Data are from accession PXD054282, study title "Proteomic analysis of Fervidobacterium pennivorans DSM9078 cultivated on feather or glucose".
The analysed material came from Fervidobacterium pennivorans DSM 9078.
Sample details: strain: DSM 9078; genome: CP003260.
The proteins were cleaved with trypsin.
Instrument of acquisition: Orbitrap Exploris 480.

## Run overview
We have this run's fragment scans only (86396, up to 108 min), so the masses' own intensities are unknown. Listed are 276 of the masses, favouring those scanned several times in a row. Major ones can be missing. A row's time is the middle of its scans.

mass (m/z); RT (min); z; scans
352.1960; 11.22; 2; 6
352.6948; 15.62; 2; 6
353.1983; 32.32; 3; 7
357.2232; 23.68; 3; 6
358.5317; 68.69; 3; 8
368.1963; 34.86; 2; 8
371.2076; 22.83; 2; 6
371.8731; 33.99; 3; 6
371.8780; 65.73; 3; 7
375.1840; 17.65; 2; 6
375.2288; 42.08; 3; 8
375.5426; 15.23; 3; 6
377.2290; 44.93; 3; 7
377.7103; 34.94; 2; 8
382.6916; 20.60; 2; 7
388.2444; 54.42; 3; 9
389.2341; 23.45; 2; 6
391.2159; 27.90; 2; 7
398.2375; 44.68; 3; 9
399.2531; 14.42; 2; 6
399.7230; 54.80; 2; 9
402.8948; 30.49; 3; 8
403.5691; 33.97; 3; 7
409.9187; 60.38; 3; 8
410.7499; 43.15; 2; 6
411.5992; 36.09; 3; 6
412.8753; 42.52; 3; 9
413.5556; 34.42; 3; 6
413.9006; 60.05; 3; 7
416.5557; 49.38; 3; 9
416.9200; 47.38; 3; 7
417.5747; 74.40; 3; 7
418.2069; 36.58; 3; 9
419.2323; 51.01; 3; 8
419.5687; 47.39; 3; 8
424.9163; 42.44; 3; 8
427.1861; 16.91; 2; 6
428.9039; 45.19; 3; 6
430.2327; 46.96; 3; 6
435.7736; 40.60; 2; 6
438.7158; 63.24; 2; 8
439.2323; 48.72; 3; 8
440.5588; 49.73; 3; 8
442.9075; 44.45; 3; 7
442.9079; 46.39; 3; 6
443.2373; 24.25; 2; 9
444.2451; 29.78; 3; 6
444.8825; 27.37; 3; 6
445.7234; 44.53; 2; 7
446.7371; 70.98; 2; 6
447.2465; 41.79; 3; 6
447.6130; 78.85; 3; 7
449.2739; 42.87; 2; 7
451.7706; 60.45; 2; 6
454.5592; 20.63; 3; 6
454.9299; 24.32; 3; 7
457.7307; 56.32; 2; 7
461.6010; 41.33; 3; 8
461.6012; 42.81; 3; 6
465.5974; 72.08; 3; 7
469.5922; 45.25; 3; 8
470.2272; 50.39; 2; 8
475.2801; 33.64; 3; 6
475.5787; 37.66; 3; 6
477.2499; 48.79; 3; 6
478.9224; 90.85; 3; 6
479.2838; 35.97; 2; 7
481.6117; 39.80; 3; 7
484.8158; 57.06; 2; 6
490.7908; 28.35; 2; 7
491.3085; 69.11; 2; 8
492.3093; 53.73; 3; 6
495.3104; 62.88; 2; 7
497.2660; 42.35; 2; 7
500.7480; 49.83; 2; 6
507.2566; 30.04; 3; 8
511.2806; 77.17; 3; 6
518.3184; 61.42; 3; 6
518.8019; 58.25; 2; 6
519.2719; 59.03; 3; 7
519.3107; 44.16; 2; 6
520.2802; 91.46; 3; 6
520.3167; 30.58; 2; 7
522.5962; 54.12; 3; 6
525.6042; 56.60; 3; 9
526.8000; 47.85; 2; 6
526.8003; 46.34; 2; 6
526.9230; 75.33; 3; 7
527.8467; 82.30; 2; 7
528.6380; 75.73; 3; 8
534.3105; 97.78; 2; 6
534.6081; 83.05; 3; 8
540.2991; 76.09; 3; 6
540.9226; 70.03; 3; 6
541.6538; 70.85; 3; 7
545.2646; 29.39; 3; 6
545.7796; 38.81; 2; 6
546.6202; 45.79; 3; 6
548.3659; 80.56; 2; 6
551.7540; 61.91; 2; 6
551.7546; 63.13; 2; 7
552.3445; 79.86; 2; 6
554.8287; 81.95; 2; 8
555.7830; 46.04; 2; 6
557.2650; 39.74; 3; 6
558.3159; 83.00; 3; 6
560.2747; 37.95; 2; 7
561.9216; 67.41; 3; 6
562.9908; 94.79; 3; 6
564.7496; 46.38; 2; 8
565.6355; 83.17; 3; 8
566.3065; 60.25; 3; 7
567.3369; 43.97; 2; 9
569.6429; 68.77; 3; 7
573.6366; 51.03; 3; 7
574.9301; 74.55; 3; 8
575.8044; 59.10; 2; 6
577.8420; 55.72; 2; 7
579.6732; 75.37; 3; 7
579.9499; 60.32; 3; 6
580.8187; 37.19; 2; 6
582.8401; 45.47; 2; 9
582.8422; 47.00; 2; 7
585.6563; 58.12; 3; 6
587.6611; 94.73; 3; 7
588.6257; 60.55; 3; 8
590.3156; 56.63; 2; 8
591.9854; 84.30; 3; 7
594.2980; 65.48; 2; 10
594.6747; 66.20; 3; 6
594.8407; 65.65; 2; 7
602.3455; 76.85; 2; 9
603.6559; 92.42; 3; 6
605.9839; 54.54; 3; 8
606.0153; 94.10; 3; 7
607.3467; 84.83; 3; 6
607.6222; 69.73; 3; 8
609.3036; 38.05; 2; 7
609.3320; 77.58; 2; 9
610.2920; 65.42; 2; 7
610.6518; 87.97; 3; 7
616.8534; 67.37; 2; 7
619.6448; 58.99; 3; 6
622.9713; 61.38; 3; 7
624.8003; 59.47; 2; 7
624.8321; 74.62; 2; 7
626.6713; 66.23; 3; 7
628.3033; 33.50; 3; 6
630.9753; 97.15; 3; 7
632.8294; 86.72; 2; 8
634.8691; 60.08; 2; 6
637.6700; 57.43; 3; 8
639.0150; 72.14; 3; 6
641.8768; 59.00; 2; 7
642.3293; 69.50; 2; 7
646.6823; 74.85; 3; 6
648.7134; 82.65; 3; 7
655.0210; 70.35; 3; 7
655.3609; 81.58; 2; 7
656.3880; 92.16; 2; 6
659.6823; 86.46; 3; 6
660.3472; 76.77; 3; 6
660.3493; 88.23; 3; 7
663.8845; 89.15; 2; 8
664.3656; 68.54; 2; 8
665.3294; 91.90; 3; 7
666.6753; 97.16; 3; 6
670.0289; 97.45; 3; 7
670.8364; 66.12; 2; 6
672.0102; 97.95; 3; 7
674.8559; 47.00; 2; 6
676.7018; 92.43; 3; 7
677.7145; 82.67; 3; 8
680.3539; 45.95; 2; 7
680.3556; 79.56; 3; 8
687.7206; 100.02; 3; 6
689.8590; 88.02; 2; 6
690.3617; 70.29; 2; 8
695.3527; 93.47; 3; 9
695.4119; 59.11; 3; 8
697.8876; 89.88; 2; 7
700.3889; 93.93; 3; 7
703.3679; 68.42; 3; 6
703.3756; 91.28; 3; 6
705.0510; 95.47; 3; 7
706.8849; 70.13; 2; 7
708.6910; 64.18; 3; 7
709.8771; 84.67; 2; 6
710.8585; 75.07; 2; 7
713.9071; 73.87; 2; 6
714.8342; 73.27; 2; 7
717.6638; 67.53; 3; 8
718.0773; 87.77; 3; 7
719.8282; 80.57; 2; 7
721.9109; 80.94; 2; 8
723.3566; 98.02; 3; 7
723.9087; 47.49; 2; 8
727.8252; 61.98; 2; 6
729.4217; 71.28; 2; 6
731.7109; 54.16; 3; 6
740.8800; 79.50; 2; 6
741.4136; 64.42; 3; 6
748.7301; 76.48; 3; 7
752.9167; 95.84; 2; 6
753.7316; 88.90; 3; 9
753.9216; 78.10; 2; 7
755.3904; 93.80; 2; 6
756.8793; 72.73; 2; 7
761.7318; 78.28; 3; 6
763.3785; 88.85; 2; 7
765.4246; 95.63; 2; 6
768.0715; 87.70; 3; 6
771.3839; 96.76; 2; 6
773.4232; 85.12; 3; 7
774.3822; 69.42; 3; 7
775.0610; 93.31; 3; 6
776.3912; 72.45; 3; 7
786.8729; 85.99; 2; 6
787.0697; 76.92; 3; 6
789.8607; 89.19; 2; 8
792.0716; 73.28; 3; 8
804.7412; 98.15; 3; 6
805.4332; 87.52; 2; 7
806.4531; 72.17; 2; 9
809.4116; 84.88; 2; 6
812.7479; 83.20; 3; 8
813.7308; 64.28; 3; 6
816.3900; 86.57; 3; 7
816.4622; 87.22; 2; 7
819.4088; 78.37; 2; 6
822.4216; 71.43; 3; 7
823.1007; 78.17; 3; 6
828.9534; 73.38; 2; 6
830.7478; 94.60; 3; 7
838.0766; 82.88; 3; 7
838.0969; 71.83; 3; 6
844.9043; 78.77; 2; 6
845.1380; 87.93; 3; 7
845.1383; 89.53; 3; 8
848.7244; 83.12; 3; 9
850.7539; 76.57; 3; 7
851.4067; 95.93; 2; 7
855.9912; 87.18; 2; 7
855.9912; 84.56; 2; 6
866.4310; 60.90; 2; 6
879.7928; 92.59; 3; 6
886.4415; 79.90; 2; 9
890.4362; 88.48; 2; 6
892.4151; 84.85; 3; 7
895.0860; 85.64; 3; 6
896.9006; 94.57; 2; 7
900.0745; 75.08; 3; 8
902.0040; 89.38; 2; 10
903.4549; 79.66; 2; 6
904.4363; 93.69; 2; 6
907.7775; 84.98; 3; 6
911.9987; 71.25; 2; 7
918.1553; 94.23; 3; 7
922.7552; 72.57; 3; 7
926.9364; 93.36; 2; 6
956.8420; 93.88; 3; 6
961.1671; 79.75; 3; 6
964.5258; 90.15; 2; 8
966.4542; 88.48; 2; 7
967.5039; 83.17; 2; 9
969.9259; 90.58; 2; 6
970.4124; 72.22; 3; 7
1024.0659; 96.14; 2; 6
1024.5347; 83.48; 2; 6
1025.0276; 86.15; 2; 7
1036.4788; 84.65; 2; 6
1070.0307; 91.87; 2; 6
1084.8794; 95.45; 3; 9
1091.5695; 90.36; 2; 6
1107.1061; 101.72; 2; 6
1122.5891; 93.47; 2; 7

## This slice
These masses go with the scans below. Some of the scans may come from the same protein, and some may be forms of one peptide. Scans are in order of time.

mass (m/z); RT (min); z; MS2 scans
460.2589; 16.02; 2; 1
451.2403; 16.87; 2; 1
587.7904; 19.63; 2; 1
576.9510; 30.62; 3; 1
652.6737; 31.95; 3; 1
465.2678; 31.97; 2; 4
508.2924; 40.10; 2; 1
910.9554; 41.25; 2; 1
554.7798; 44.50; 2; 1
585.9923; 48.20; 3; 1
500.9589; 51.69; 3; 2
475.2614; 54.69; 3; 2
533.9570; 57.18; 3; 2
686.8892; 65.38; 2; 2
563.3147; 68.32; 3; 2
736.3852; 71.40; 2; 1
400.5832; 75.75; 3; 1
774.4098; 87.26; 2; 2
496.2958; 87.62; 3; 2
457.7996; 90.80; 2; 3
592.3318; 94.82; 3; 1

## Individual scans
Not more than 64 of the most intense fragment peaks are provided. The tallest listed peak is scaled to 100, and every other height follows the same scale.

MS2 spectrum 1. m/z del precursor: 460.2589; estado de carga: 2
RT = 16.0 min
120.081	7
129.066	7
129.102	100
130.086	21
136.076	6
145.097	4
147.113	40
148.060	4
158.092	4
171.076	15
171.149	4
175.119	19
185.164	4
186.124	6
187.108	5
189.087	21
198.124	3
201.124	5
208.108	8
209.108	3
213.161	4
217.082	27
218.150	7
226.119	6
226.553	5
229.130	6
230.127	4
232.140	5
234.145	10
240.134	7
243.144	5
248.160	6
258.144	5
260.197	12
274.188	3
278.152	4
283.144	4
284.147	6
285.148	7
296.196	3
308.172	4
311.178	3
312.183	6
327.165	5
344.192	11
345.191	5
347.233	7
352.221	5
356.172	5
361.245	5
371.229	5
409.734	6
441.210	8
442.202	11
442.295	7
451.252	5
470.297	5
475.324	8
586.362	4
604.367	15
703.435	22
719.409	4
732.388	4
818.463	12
Plausible peptides:
* TDVEKLSK (almost certain)
Peak labels: y1-H2O+ (129.102) | y1-NH3+ (130.086) | y1+ (147.113) | a2+ (189.087) | b2+ (217.082) | y2+ (234.145) | y3+ (347.233) | y6++ (352.221) | internal EKL (371.229) | y7++ (409.734) | p-H2O++ (451.252) | internal VEKL (470.297) | y4+ (475.324) | y5+ (604.367) | y6+ (703.435) | y7+ (818.463)

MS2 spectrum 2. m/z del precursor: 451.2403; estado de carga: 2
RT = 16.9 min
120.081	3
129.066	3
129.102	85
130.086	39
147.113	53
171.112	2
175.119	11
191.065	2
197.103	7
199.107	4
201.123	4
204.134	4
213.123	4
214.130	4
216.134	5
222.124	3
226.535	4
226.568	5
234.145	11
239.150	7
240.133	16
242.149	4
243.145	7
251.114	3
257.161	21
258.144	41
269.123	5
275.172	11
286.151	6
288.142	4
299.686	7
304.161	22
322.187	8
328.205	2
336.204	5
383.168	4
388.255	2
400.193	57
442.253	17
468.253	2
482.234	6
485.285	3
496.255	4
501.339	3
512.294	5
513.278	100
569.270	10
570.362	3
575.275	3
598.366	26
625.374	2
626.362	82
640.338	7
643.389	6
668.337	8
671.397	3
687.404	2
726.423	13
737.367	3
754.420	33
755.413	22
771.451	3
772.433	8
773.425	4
Plausible peptides:
* (-17.03)-QRVDSVSK (almost certain)
Peak labels: y1-H2O+ (129.102) | y1-NH3+ (130.086) | y1+ (147.113) | y2-H2O+ (216.134) | y2+ (234.145) | b2-NH3+ (251.114) | b4+ (482.234) | b5+ (569.270) | a6+ (640.338) | b6+ (668.337) | y7-H2O+ (772.433)
Probable second peptide in the scan: GRADIIQK (2+, m/z 450.77): b2+ (214.130) | y2+ (275.172) | y3+ (388.255) | b4+ (400.193) | y4+ (501.339) | b5+ (513.278) | b6+ (626.362) | y6+ (687.404) | b7+ (754.420)

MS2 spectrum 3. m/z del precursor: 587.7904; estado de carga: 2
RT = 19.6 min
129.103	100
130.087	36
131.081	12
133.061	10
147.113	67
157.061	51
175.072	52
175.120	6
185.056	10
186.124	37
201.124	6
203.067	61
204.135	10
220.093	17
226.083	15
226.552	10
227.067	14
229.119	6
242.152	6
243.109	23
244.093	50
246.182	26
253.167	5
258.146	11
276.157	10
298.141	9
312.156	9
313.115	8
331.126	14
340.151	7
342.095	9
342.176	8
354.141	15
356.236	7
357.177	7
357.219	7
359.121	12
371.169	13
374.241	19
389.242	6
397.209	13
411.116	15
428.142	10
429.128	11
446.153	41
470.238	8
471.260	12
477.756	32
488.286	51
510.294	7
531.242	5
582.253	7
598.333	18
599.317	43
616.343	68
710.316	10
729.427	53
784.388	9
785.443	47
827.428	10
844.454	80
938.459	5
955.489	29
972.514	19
Plausible peptides:
* SDQDIQNQVK (almost certain)
Peak labels: y1-H2O+ (129.103) | y1-NH3+ (130.087) | y1+ (147.113) | a2+ (175.072) | b2-H2O+ (185.056) | internal DI-CO (201.124) | b2+ (203.067) | internal DI (229.119) | internal IQ (242.152) | internal QN (243.109) | internal DQ (244.093) | y2+ (246.182) | b3-H2O+ (313.115) | b3+ (331.126) | internal NQV (342.176) | internal QDI (357.177) | internal DQD (359.121) | internal QNQ (371.169) | y3+ (374.241) | b4-H2O+ (428.142) | b4-NH3+ (429.128) | b4+ (446.153) | internal QNQV (470.238) | y4-NH3+ (471.260) | y8-H2O++ (477.756) | y4+ (488.286) | y5-NH3+ (599.317) | y5+ (616.343) | y6+ (729.427) | y7-NH3+ (827.428) | y7+ (844.454) | y8-NH3+ (955.489) | y8+ (972.514)

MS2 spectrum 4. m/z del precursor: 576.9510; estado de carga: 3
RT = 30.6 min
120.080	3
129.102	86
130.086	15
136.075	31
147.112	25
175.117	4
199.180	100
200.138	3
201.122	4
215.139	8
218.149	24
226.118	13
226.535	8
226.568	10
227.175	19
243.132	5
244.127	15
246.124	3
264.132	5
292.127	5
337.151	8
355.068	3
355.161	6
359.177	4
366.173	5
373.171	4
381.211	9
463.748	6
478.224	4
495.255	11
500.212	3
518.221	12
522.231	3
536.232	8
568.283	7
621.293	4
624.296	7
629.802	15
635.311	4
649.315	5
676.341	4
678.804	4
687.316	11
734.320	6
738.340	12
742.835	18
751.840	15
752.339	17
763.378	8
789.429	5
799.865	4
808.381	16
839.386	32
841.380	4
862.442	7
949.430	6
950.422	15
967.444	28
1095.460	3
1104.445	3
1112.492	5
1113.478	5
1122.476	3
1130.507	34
Plausible peptides:
* LLEDKYQTNENYAK (almost certain)
Peak labels: y1-H2O+ (129.102) | y1-NH3+ (130.086) | Y immonium (136.075) | y1+ (147.112) | a2+ (199.180) | y2-H2O+ (200.138) | y2-NH3+ (201.122) | internal LE-CO (215.139) | y2+ (218.149) | b2+ (227.175) | internal LE (243.132) | internal DK (244.127) | internal EDK-H2O (355.161) | internal EDK (373.171) | y3+ (381.211) | y4-NH3+ (478.224) | y4+ (495.255) | internal EDKY (536.232) | y10-NH3++ (621.293) | y5+ (624.296) | y10++ (629.802) | y11-NH3++ (678.804) | y11++ (687.316) | y6+ (738.340) | y12-H2O++ (742.835) | y12++ (751.840) | y12++ isotope (752.339) | y13-NH3++ (799.865) | y13++ (808.381) | y7+ (839.386) | y8-H2O+ (949.430) | y8-NH3+ (950.422) | y8+ (967.444) | y9-H2O+ (1112.492) | y9-NH3+ (1113.478) | y9+ (1130.507)
Probable second peptide in the scan: QYVGALSGC(+57.02)AK (2+, m/z 577.28): b2+ (292.127) | y5+ (522.231) | y6+ (635.311) | y8+ (763.378) | y9+ (862.442)

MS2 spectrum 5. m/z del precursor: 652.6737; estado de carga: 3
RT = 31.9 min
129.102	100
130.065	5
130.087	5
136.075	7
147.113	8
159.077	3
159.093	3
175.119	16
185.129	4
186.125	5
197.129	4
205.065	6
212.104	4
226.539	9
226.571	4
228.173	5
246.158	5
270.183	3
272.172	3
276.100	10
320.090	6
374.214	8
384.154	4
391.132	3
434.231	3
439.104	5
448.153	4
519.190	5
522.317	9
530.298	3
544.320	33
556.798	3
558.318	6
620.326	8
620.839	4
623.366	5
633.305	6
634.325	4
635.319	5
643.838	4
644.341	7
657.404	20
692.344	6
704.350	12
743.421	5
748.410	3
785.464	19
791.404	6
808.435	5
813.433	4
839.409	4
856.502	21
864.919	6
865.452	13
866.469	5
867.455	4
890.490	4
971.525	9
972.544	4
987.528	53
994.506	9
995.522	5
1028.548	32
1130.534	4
Plausible peptides:
* VKLLEDKYQTNENYAK (about even)
Peak labels: y1-H2O+ (129.102) | y1-NH3+ (130.087) | Y immonium (136.075) | y1+ (147.113) | b2+ (228.173) | y14++ (864.919) | b8-NH3+ (972.544) | y9+ (1130.534)

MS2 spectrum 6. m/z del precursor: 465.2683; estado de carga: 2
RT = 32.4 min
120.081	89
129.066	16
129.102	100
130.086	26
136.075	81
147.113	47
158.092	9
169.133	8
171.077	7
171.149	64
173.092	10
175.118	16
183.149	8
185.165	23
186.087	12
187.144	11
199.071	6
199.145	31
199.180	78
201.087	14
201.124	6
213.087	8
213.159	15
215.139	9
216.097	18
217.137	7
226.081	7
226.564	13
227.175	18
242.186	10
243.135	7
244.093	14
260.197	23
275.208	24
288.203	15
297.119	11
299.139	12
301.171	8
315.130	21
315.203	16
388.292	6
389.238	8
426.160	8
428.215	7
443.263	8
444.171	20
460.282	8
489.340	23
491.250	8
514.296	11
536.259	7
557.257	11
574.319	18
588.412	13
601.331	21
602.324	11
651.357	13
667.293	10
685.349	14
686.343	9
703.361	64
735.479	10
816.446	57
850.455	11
Plausible peptides:
* ILENAEIK (almost certain)
Peak labels: y1-H2O+ (129.102) | y1-NH3+ (130.086) | y1+ (147.113) | a2+ (199.180) | b2+ (227.175) | y2-H2O+ (242.186) | y2+ (260.197) | internal ENA-H2O (297.119) | internal ENA (315.130) | y3+ (389.238) | internal LENA (428.215) | internal ENAE (444.171) | y5+ (574.319) | y6-H2O+ (685.349) | y6+ (703.361) | y7+ (816.446)
Probable second peptide in the scan: VVVLMAQHAGAPAK (3+, m/z 464.60): b2+ (199.145) | y3+ (315.203) | y5+ (443.263) | y6+ (514.296) | y7+ (651.357) | y9+ (850.455)

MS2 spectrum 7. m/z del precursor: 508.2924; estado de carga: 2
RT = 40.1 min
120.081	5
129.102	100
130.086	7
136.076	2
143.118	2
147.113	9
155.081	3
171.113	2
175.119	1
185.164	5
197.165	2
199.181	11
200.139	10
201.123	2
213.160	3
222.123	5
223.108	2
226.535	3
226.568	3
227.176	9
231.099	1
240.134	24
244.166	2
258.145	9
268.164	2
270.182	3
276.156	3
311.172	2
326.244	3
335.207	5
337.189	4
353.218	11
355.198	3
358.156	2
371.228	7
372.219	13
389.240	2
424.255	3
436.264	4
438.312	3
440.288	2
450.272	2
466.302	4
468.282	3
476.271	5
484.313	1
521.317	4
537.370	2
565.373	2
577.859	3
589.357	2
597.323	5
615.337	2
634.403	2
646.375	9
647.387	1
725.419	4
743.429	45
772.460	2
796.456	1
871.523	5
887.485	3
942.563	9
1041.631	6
Plausible peptides: unidentified
Part of the spectrum fits: EKLIVAKPGISLEK (3+, m/z 508.98): y1+ (147.113) | b2+ (258.145) | y2+ (276.156) | b3+ (371.228) | y3+ (389.240) | y4+ (476.271) | b4+ (484.313) | y5+ (589.357) | y6+ (646.375) | y7+ (743.429) | y8+ (871.523) | y9+ (942.563) | y10+ (1041.631)

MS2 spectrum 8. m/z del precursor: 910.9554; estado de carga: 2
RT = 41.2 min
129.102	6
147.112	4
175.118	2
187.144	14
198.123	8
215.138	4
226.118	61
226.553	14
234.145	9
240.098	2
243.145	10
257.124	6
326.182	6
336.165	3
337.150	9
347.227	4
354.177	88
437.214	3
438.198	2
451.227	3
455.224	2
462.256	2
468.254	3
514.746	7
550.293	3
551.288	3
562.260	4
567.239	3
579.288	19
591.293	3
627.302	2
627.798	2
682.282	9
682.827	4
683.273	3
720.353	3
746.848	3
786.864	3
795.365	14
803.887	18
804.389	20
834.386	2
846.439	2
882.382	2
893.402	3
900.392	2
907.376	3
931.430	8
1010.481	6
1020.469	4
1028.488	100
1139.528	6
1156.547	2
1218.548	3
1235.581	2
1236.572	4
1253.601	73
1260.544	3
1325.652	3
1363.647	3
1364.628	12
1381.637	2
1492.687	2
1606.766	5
Plausible peptides:
* TIPQQPQPPNEEDISK (almost certain)
Peak labels: y1-H2O+ (129.102) | y1+ (147.112) | a2+ (187.144) | internal PQ-CO (198.123) | b2+ (215.138) | internal PQ (226.118) | y2+ (234.145) | internal QQ (257.124) | y3+ (347.227) | internal PQQ (354.177) | internal QPPN (437.214) | internal PPNE (438.198) | internal PQQP (451.227) | y4+ (462.256) | y9++ (514.746) | b5-H2O+ (550.293) | b5-NH3+ (551.288) | internal PPNEE (567.239) | internal PQQPQ (579.288) | y5+ (591.293) | y11++ (627.302) | y11++ isotope (627.798) | y12-NH3++ (682.827) | y13-NH3++ (746.848) | y14-NH3++ (795.365) | y14++ (803.887) | y14++ isotope (804.389) | y7+ (834.386) | y8+ (931.430) | y9-H2O+ (1010.481) | y9+ (1028.488) | y10-NH3+ (1139.528) | y10+ (1156.547) | y11-H2O+ (1235.581) | y11-NH3+ (1236.572) | y11+ (1253.601) | y12-H2O+ (1363.647) | y12-NH3+ (1364.628) | y12+ (1381.637) | y13-NH3+ (1492.687) | y14+ (1606.766)

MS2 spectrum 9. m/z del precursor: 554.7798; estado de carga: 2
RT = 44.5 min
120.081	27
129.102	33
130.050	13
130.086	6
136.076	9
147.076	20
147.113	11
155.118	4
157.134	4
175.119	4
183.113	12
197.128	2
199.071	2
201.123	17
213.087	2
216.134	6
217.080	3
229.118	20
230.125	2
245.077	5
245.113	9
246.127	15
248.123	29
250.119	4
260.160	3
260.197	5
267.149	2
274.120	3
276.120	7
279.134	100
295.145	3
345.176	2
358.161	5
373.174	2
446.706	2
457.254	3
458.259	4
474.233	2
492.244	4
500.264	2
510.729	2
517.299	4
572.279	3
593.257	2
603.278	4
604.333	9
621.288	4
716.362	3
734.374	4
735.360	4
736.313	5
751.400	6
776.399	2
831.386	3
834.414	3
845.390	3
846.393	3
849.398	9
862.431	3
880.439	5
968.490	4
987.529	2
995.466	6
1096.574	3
Plausible peptides:
* LDEFSKEIQ (almost certain)
Peak labels: F immonium (120.081) | y1-NH3+ (130.050) | y1+ (147.076) | a2+ (201.123) | b2+ (229.118) | y2+ (260.160) | internal SKE (345.176) | b3+ (358.161) | internal SKEI (458.259) | internal EFSK (492.244) | y4+ (517.299) | y5+ (604.333) | y6-NH3+ (734.374) | y6+ (751.400) | b7-H2O+ (831.386) | b7+ (849.398) | y7-H2O+ (862.431) | y7+ (880.439) | y8+ (995.466)

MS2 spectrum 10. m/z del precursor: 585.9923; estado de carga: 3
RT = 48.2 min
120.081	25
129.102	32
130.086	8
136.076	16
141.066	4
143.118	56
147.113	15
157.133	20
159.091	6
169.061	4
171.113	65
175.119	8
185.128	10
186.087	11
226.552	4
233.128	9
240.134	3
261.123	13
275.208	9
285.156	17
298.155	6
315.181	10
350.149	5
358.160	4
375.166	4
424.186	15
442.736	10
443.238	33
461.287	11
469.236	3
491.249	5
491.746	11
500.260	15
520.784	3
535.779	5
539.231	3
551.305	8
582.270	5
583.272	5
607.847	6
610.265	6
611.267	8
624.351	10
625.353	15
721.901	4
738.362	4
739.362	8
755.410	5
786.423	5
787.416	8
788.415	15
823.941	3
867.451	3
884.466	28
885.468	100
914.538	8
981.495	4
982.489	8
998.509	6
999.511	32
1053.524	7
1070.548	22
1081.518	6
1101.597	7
Plausible peptides:
* ALEDLLGENQEIKKR (highly likely)
Peak labels: a2+ (157.133) | y1+ (175.119) | b2+ (185.128) | y9++ (551.305) | y10++ (607.847) | y12++ (721.901) | y13++ (786.423) | y9+ (1101.597)

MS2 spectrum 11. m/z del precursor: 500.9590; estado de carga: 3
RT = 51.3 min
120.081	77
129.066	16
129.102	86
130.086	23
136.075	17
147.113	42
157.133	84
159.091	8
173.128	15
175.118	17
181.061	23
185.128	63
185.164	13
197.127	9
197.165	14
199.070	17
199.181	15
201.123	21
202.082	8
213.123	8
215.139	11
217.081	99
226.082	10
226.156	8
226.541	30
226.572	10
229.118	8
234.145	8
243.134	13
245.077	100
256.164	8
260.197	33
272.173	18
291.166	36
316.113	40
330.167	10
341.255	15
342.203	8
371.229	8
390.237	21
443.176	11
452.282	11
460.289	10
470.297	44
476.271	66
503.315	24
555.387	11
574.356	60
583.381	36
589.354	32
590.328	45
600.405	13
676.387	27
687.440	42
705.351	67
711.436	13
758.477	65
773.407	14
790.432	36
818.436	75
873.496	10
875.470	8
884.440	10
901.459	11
Plausible peptides:
* KVIEIQNSISELK (almost certain)
Peak labels: y1-H2O+ (129.102) | y1-NH3+ (130.086) | y1+ (147.113) | y2+ (260.197) | internal ISE (330.167) | b3+ (341.255) | internal VIE (342.203) | y3-H2O+ (371.229) | b4-H2O+ (452.282) | b4+ (470.297) | y4+ (476.271) | a5+ (555.387) | b5+ (583.381) | y5+ (589.354) | y6+ (676.387) | b6+ (711.436) | y7-NH3+ (773.407) | y7+ (790.432) | y8-NH3+ (901.459)
Probable second peptide in the scan: DEALALVGSK (2+, m/z 501.78): y2+ (234.145) | b2+ (245.077) | y3+ (291.166) | b3+ (316.113) | y4+ (390.237) | y5+ (503.315) | y6+ (574.356) | y7+ (687.440) | y8+ (758.477)

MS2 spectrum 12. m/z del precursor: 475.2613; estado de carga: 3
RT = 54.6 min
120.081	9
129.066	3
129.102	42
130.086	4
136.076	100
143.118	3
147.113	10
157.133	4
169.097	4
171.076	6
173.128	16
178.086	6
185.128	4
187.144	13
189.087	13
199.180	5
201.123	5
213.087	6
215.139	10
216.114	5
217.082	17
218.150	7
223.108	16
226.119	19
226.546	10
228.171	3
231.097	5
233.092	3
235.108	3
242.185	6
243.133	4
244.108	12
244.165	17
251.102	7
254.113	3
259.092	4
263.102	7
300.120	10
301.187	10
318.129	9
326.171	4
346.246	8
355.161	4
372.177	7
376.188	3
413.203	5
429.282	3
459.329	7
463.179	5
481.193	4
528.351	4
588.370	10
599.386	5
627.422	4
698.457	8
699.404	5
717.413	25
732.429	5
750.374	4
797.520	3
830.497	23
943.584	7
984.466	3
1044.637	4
Plausible peptides:
* YSETIIEELKAK (almost certain)
Peak labels: y1-H2O+ (129.102) | y1-NH3+ (130.086) | Y immonium (136.076) | y1+ (147.113) | internal TI-CO (187.144) | internal SE-CO (189.087) | y2-NH3+ (201.123) | internal ET-H2O (213.087) | internal TI (215.139) | internal SE (217.082) | y2+ (218.150) | a2+ (223.108) | internal ET (231.097) | b2-H2O+ (233.092) | internal LK (242.185) | internal IE (243.133) | b2+ (251.102) | internal EE (259.092) | internal SET-H2O (300.120) | internal SET (318.129) | y3+ (346.246) | internal IEE (372.177) | y4+ (459.329) | b4-H2O+ (463.179) | b4+ (481.193) | y5+ (588.370) | y6-H2O+ (699.404) | y6+ (717.413) | y7+ (830.497) | y8+ (943.584) | y9+ (1044.637)

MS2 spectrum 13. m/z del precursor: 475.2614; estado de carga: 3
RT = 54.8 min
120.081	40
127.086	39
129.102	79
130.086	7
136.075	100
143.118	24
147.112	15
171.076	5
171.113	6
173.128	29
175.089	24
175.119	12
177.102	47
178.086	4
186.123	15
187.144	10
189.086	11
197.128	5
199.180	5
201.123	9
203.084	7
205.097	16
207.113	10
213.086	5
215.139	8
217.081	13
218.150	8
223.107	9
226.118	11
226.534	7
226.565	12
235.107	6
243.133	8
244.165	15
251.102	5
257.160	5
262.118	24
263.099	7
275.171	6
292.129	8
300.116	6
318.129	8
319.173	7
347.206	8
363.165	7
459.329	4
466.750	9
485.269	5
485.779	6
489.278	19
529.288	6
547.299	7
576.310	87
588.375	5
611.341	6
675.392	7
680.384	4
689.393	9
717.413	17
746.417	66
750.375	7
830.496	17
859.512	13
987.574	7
Same precursor as scan 12 and at about the same time. Recurring here: that scan's b2+, y1+, y2+, y4+, y5+, y6+ and y7+.
Plausible peptides:
* YSETIIEELKAK (almost certain)
Peak labels: y1-H2O+ (129.102) | y1-NH3+ (130.086) | Y immonium (136.075) | y1+ (147.112) | y2-NH3+ (201.123) | y2+ (218.150) | a2+ (223.107) | b2+ (251.102) | y4+ (459.329) | y5+ (588.375) | y6+ (717.413) | y7+ (830.496)

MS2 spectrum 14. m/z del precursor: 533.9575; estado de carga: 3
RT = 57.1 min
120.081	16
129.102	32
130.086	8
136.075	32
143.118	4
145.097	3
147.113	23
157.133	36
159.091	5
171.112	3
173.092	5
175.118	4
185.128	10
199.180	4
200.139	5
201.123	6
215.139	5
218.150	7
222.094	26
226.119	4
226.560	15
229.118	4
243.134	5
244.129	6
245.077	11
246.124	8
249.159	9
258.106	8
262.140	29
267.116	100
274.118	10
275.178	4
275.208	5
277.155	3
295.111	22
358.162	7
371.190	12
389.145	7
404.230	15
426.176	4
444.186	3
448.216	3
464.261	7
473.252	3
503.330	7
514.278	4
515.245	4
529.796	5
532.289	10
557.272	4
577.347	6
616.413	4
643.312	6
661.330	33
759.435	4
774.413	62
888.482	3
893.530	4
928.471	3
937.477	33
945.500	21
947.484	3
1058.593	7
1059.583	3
Compared with scan 10, this peptide measures about 156.10 Da lighter. Shared peaks include that scan's b2+. Moved by the same mass, divided by the ion's charge: scan 10's y9+ to 945.500 (y8+ here), y9++ to 473.252 (y8++ here), y10++ to 529.796 (y9++ here).
Plausible peptides:
* ALEDLLGENQEIKK (almost certain)
Peak labels: y1-H2O+ (129.102) | y1-NH3+ (130.086) | y1+ (147.113) | a2+ (157.133) | b2+ (185.128) | y2+ (275.208) | internal LED (358.162) | internal QEI (371.190) | y8++ (473.252) | y9++ (529.796) | y6+ (759.435) | y7+ (888.482) | y8-NH3+ (928.471) | y8+ (945.500) | y9+ (1058.593)

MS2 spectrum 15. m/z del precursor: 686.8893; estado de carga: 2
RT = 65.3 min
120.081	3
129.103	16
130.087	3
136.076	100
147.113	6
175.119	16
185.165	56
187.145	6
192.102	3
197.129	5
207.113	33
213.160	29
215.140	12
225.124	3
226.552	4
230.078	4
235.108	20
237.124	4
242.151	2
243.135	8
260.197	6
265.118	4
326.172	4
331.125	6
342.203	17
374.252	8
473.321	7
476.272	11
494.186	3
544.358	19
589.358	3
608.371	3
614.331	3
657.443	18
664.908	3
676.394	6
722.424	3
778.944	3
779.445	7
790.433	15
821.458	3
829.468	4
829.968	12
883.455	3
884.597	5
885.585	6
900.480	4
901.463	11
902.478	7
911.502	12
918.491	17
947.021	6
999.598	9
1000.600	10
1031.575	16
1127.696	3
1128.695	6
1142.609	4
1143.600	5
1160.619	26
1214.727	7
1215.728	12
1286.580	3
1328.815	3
Against scan 11, the neutral mass is about 128.09 Da lighter. Recurring here: scan 11's y1+, y2+, y4+, y5+, y6+ and y7+. Shifted by that mass: that scan's b3+ to 213.160 (b2+ here), b4+ to 342.203 (b3+ here).
Plausible peptides:
* VIEIQNSISELK (almost certain)
Peak labels: y1-H2O+ (129.103) | y1-NH3+ (130.087) | y1+ (147.113) | a2+ (185.165) | b2+ (213.160) | y2+ (260.197) | b3+ (342.203) | y4+ (476.272) | y5+ (589.358) | y6+ (676.394) | y7+ (790.433) | y8-H2O+ (900.480) | y8-NH3+ (901.463) | y8+ (918.491) | y9+ (1031.575) | y10-H2O+ (1142.609) | y10-NH3+ (1143.600) | y10+ (1160.619)

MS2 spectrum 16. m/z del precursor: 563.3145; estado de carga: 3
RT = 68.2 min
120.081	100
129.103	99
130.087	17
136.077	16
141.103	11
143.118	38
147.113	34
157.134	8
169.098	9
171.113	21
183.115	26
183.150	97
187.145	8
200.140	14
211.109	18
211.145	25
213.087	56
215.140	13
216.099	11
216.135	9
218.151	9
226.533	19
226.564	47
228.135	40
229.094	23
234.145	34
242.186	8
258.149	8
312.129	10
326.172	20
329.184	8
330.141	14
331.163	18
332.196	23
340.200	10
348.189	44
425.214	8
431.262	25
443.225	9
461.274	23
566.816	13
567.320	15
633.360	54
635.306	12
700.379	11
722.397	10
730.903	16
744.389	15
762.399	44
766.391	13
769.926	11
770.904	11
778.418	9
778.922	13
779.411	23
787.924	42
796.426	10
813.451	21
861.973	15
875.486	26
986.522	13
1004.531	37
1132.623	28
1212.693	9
Plausible peptides:
* INNTLKELEATLNSK (almost certain)
Peak labels: y1-H2O+ (129.103) | y1-NH3+ (130.087) | y1+ (147.113) | internal TL-CO (187.145) | a2+ (200.140) | b2-NH3+ (211.109) | internal TL (215.140) | internal NT (216.099) | y2-H2O+ (216.135) | b2+ (228.135) | internal NN (229.094) | y2+ (234.145) | internal LK (242.186) | internal NNT-H2O (312.129) | internal NTL (329.184) | internal NNT (330.141) | y3-NH3+ (331.163) | y3+ (348.189) | b4-H2O+ (425.214) | b4+ (443.225) | y4+ (461.274) | y10++ (566.816) | y10++ isotope (567.320) | y6+ (633.360) | y13-NH3++ (722.397) | y13++ (730.903) | y7-H2O+ (744.389) | y7+ (762.399) | y14-H2O++ (778.922) | y14-NH3++ (779.411) | y14++ (787.924) | b7-NH3+ (796.426) | b7+ (813.451) | y8+ (875.486) | y9-H2O+ (986.522) | y9+ (1004.531) | y10+ (1132.623)

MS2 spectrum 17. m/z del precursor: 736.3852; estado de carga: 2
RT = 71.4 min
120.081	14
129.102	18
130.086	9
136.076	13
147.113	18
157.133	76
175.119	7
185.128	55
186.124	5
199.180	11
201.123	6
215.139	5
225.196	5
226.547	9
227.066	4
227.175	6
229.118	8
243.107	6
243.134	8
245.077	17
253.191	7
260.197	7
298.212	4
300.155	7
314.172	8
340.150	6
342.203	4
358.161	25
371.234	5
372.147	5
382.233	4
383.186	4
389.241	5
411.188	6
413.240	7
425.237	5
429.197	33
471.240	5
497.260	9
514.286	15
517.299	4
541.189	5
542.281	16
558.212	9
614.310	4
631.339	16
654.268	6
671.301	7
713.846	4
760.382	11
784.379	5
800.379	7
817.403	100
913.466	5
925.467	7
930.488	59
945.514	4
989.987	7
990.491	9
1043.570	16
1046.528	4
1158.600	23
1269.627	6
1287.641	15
Against scan 14, this peptide measures about 128.09 Da lighter. The peaks in common include scan 14's b2+ and y1+. Moved by the same mass: scan 14's y6+ to 631.339 (y5+ here), y7+ to 760.382 (y6+ here), y8+ to 817.403 (y7+ here), y9+ to 930.488 (y8+ here).
Plausible peptides:
* ALEDLLGENQEIK (almost certain)
Peak labels: y1-H2O+ (129.102) | y1-NH3+ (130.086) | y1+ (147.113) | a2+ (157.133) | b2+ (185.128) | internal LL-CO (199.180) | internal DL-CO (201.123) | internal LE-CO (215.139) | internal ED-H2O (227.066) | internal LL (227.175) | internal DL (229.118) | internal NQ (243.107) | internal LE (243.134) | internal ED (245.077) | y2+ (260.197) | internal LGE (300.155) | b3+ (314.172) | internal LED-H2O (340.150) | internal DLL (342.203) | internal LED (358.161) | y3+ (389.241) | b4-H2O+ (411.188) | internal LLGE (413.240) | b4+ (429.197) | a5+ (514.286) | y4+ (517.299) | b5+ (542.281) | y5-NH3+ (614.310) | y5+ (631.339) | y6+ (760.382) | y7-NH3+ (800.379) | y7+ (817.403) | y8-NH3+ (913.466) | y8+ (930.488) | y9+ (1043.570) | y10+ (1158.600) | y11-H2O+ (1269.627) | y11+ (1287.641)

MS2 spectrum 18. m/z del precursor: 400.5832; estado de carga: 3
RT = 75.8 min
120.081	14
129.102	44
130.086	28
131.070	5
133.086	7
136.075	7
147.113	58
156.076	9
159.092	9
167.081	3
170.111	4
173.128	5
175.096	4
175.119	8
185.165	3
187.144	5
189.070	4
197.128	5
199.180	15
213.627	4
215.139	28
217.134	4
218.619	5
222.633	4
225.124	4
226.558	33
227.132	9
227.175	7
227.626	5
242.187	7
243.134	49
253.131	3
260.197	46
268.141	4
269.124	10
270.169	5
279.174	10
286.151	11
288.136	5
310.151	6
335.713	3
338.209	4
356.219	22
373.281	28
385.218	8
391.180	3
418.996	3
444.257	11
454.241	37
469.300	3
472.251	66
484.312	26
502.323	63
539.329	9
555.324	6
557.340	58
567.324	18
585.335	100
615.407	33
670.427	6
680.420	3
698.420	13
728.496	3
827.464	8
Plausible peptides:
* ERVSLLELLK (almost certain)
Peak labels: y1-H2O+ (129.102) | y1-NH3+ (130.086) | y1+ (147.113) | y3++ (187.144) | internal LL-CO (199.180) | internal LE-CO (215.139) | internal LE-H2O (225.124) | internal LL (227.175) | b4-H2O++ (227.626) | y2-H2O+ (242.187) | internal LE (243.134) | y2+ (260.197) | b2-H2O+ (268.141) | b2-NH3+ (269.124) | b2+ (286.151) | internal LLE-H2O (338.209) | internal LLE (356.219) | y3+ (373.281) | b3+ (385.218) | a4+ (444.257) | b4-H2O+ (454.241) | internal LLEL (469.300) | b4+ (472.251) | y4-H2O+ (484.312) | y4+ (502.323) | a5+ (557.340) | b5-H2O+ (567.324) | b5+ (585.335) | y5+ (615.407) | a6+ (670.427) | b6+ (698.420) | y6+ (728.496) | b7+ (827.464)

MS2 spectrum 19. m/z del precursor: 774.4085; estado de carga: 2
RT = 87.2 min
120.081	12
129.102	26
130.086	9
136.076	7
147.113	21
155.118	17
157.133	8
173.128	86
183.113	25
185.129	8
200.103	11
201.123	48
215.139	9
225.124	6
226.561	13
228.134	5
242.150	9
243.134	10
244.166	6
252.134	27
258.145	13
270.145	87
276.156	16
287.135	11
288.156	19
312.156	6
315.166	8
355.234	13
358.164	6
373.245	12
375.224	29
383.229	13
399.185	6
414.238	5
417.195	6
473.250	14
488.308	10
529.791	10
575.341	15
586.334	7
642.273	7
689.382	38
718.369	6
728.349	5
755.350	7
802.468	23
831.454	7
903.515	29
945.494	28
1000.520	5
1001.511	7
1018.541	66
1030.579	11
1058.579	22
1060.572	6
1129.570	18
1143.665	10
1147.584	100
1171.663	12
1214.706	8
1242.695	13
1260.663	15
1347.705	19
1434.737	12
Plausible peptides:
* LSSIEDTINSIVEK (almost certain)
Peak labels: y1-H2O+ (129.102) | y1-NH3+ (130.086) | y1+ (147.113) | a2+ (173.128) | b2-H2O+ (183.113) | b2+ (201.123) | internal TI (215.139) | internal IE-H2O (225.124) | internal IN (228.134) | internal IE (243.134) | y2-H2O+ (258.145) | b3-H2O+ (270.145) | y2+ (276.156) | b3+ (288.156) | internal INS (315.166) | internal IED (358.164) | y3+ (375.224) | b4-H2O+ (383.229) | internal NSIV (414.238) | internal SSIE (417.195) | y4+ (488.308) | y5+ (575.341) | y6+ (689.382) | b7-H2O+ (728.349) | y7+ (802.468) | y8+ (903.515) | y9-NH3+ (1001.511) | y9+ (1018.541) | y10-H2O+ (1129.570) | y10+ (1147.584) | y11+ (1260.663) | y12+ (1347.705) | y13+ (1434.737)

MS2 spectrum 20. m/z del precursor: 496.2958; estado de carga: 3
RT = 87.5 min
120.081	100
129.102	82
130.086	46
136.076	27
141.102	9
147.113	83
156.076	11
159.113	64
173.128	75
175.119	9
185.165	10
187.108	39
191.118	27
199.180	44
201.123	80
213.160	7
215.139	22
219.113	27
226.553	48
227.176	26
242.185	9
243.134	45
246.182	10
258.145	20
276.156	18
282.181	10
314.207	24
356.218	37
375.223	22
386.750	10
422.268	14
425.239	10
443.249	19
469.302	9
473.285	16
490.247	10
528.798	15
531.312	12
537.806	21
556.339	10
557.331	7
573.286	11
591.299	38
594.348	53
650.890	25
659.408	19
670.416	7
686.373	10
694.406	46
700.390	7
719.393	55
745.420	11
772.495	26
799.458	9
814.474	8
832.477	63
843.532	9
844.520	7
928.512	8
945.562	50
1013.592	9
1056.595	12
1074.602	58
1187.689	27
Plausible peptides:
* VSLLELLKTDVEK (almost certain)
Peak labels: y1-H2O+ (129.102) | y1-NH3+ (130.086) | y1+ (147.113) | a2+ (159.113) | internal SL-CO (173.128) | b2+ (187.108) | internal LL-CO (199.180) | internal SL (201.123) | internal LE-CO (215.139) | internal LL (227.176) | internal LK (242.185) | internal LE (243.134) | y2-H2O+ (258.145) | y2+ (276.156) | b3-H2O+ (282.181) | internal SLL (314.207) | internal LLE (356.218) | y3+ (375.223) | internal SLLE (443.249) | internal LLEL (469.302) | y8++ (473.285) | y4+ (490.247) | y9-H2O++ (528.798) | y9++ (537.806) | y5-H2O+ (573.286) | y5+ (591.299) | y10++ (594.348) | y11++ (650.890) | y12++ (694.406) | y6+ (719.393) | y7-H2O+ (814.474) | y7+ (832.477) | y8+ (945.562) | y9-H2O+ (1056.595) | y9+ (1074.602) | y10+ (1187.689)

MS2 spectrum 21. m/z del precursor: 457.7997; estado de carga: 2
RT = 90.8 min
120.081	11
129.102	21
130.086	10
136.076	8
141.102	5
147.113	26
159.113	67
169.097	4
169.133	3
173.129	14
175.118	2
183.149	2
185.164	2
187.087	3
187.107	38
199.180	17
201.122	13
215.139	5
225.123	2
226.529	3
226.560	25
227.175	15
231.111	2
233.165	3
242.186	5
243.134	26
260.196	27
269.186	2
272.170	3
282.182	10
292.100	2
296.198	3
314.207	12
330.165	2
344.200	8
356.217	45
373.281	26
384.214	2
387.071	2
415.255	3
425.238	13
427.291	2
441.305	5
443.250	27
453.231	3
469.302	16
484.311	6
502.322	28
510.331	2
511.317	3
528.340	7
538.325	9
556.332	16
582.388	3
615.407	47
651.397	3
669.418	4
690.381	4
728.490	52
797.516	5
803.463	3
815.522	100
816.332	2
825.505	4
Relative to scan 18, the neutral mass is about 285.14 Da lighter. Shared peaks include that scan's y1+, y2+, y3+, y4+, y5+ and y6+. Moved by the same mass: scan 18's b4+ to 187.107 (b2+ here).
Plausible peptides:
* VSLLELLK (almost certain)
Peak labels: y1-H2O+ (129.102) | y1-NH3+ (130.086) | y1+ (147.113) | a2+ (159.113) | b2-H2O+ (169.097) | internal SL-CO (173.129) | b2+ (187.107) | internal LL-CO (199.180) | internal SL (201.122) | internal LE-CO (215.139) | internal LE-H2O (225.123) | internal LL (227.175) | y2-H2O+ (242.186) | internal LE (243.134) | y2+ (260.196) | b3-H2O+ (282.182) | internal SLL-H2O (296.198) | internal SLL (314.207) | internal LLE (356.217) | y3+ (373.281) | internal SLLE (443.250) | internal LLEL (469.302) | y4-H2O+ (484.311) | y4+ (502.322) | y5+ (615.407) | y6+ (728.490) | y7-H2O+ (797.516) | y7+ (815.522)

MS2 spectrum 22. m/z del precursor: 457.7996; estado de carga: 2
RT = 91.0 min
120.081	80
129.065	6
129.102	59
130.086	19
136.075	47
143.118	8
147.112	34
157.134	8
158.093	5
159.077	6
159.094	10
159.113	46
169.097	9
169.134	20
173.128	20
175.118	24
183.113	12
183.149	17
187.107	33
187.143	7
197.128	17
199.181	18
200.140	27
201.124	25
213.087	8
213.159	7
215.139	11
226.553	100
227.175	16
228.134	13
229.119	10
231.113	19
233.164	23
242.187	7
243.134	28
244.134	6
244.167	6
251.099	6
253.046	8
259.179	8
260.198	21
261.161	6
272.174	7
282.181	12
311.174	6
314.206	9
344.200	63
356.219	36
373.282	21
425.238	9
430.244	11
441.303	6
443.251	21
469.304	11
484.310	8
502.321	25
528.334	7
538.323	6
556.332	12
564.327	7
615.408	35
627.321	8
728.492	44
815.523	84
Same precursor as scan 21 and at about the same time. Recurring here: scan 21's b2+, y1+, y2+, y3+, y4+, y5+, y6+ and y7+.
Plausible peptides:
* VSLLELLK (almost certain)
Peak labels: y1-H2O+ (129.102) | y1-NH3+ (130.086) | y1+ (147.112) | a2+ (159.113) | b2-H2O+ (169.097) | b2+ (187.107) | y2-H2O+ (242.187) | y2+ (260.198) | b3-H2O+ (282.181) | internal SLL (314.206) | internal LLE (356.219) | y3+ (373.282) | internal SLLE (443.251) | internal LLEL (469.304) | y4-H2O+ (484.310) | y4+ (502.321) | y5+ (615.408) | y6+ (728.492) | y7+ (815.523)

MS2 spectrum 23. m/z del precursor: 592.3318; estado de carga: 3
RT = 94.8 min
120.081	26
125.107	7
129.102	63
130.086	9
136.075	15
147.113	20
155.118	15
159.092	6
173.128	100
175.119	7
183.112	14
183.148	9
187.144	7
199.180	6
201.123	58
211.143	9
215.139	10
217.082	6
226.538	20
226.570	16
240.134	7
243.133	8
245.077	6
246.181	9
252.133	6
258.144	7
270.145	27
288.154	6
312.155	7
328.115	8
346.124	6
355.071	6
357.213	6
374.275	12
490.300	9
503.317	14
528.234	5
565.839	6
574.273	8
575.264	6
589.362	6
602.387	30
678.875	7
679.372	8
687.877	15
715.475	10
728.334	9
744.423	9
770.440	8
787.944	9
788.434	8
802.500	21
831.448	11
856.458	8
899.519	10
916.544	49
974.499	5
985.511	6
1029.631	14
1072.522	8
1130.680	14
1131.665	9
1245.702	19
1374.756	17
Compared with scan 19, this peptide measures about 227.17 Da heavier. Shared peaks include scan 19's b2+, b3+ and y1+. Shifted by that mass: that scan's y2+ to 503.317 (y4+ here), y3+ to 602.387 (y5+ here), y4+ to 715.475 (y6+ here), y5+ to 802.500 (y7+ here), y6+ to 916.544 (y8+ here).
Plausible peptides:
* LSSIEDTINSIVEKVK (almost certain)
Peak labels: y1-H2O+ (129.102) | y1-NH3+ (130.086) | y1+ (147.113) | a2+ (173.128) | b2-H2O+ (183.112) | internal TI-CO (187.144) | b2+ (201.123) | internal TI (215.139) | internal DT (217.082) | internal EK-H2O (240.134) | internal IE (243.133) | internal ED (245.077) | y2+ (246.181) | internal EK (258.144) | b3-H2O+ (270.145) | b3+ (288.154) | internal EDT-H2O (328.115) | internal EDT (346.124) | internal VEK (357.213) | y3+ (374.275) | y4+ (503.317) | y10++ (565.839) | y5+ (602.387) | y12-H2O++ (678.875) | y12-NH3++ (679.372) | y12++ (687.877) | y6+ (715.475) | b7-H2O+ (728.334) | y13++ (744.423) | y14++ (787.944) | y7+ (802.500) | y15++ (831.448) | y8-NH3+ (899.519) | y8+ (916.544) | y9+ (1029.631) | y10+ (1130.680) | y11+ (1245.702) | y12+ (1374.756)

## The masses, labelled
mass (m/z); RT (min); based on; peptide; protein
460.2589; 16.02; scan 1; TDVEKLSK; S-layer protein (H9UC23)
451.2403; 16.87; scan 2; (-17.03)-QRVDSVSK; S-layer protein (H9UC23)
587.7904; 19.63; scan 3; SDQDIQNQVK; S-layer protein (H9UC23)
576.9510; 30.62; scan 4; LLEDKYQTNENYAK; S-layer protein (H9UC23)
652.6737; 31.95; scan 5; VKLLEDKYQTNENYAK (only a guess); S-layer protein (H9UC23), if the peptide is right
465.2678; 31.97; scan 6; ILENAEIK; S-layer protein (H9UC23)
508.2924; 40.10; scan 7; unlabelled; -
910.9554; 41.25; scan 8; TIPQQPQPPNEEDISK; S-layer protein (H9UC23)
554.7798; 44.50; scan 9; LDEFSKEIQ; S-layer protein (H9UC23)
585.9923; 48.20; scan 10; ALEDLLGENQEIKKR; S-layer protein (H9UC23)
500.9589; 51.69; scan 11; KVIEIQNSISELK; S-layer protein (H9UC23)
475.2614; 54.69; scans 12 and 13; YSETIIEELKAK; S-layer protein (H9UC23)
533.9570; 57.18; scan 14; ALEDLLGENQEIKK; S-layer protein (H9UC23)
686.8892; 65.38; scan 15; VIEIQNSISELK; S-layer protein (H9UC23)
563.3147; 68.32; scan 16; INNTLKELEATLNSK; S-layer protein (H9UC23)
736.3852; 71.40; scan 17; ALEDLLGENQEIK; S-layer protein (H9UC23)
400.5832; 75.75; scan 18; ERVSLLELLK; S-layer protein (H9UC23)
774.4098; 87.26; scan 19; LSSIEDTINSIVEK; S-layer protein (H9UC23)
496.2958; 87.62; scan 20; VSLLELLKTDVEK; S-layer protein (H9UC23)
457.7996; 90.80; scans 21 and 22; VSLLELLK; S-layer protein (H9UC23)
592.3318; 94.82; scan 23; LSSIEDTINSIVEKVK; S-layer protein (H9UC23)

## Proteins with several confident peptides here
- Scans 1, 2, 3, 4, 6, 8, 9, 10, 11, 12, 13, 14, 15, 16, 17, 18, 19, 20, 21, 22 and 23: 19 peptides of S-layer protein (Ferpe_0956, H9UC23). These scans cover residues 216-230, 260-290, 296-311, 329-338, 342-373, 396-415 and 424-453 of its 970 residues. Scan 5 may belong here too.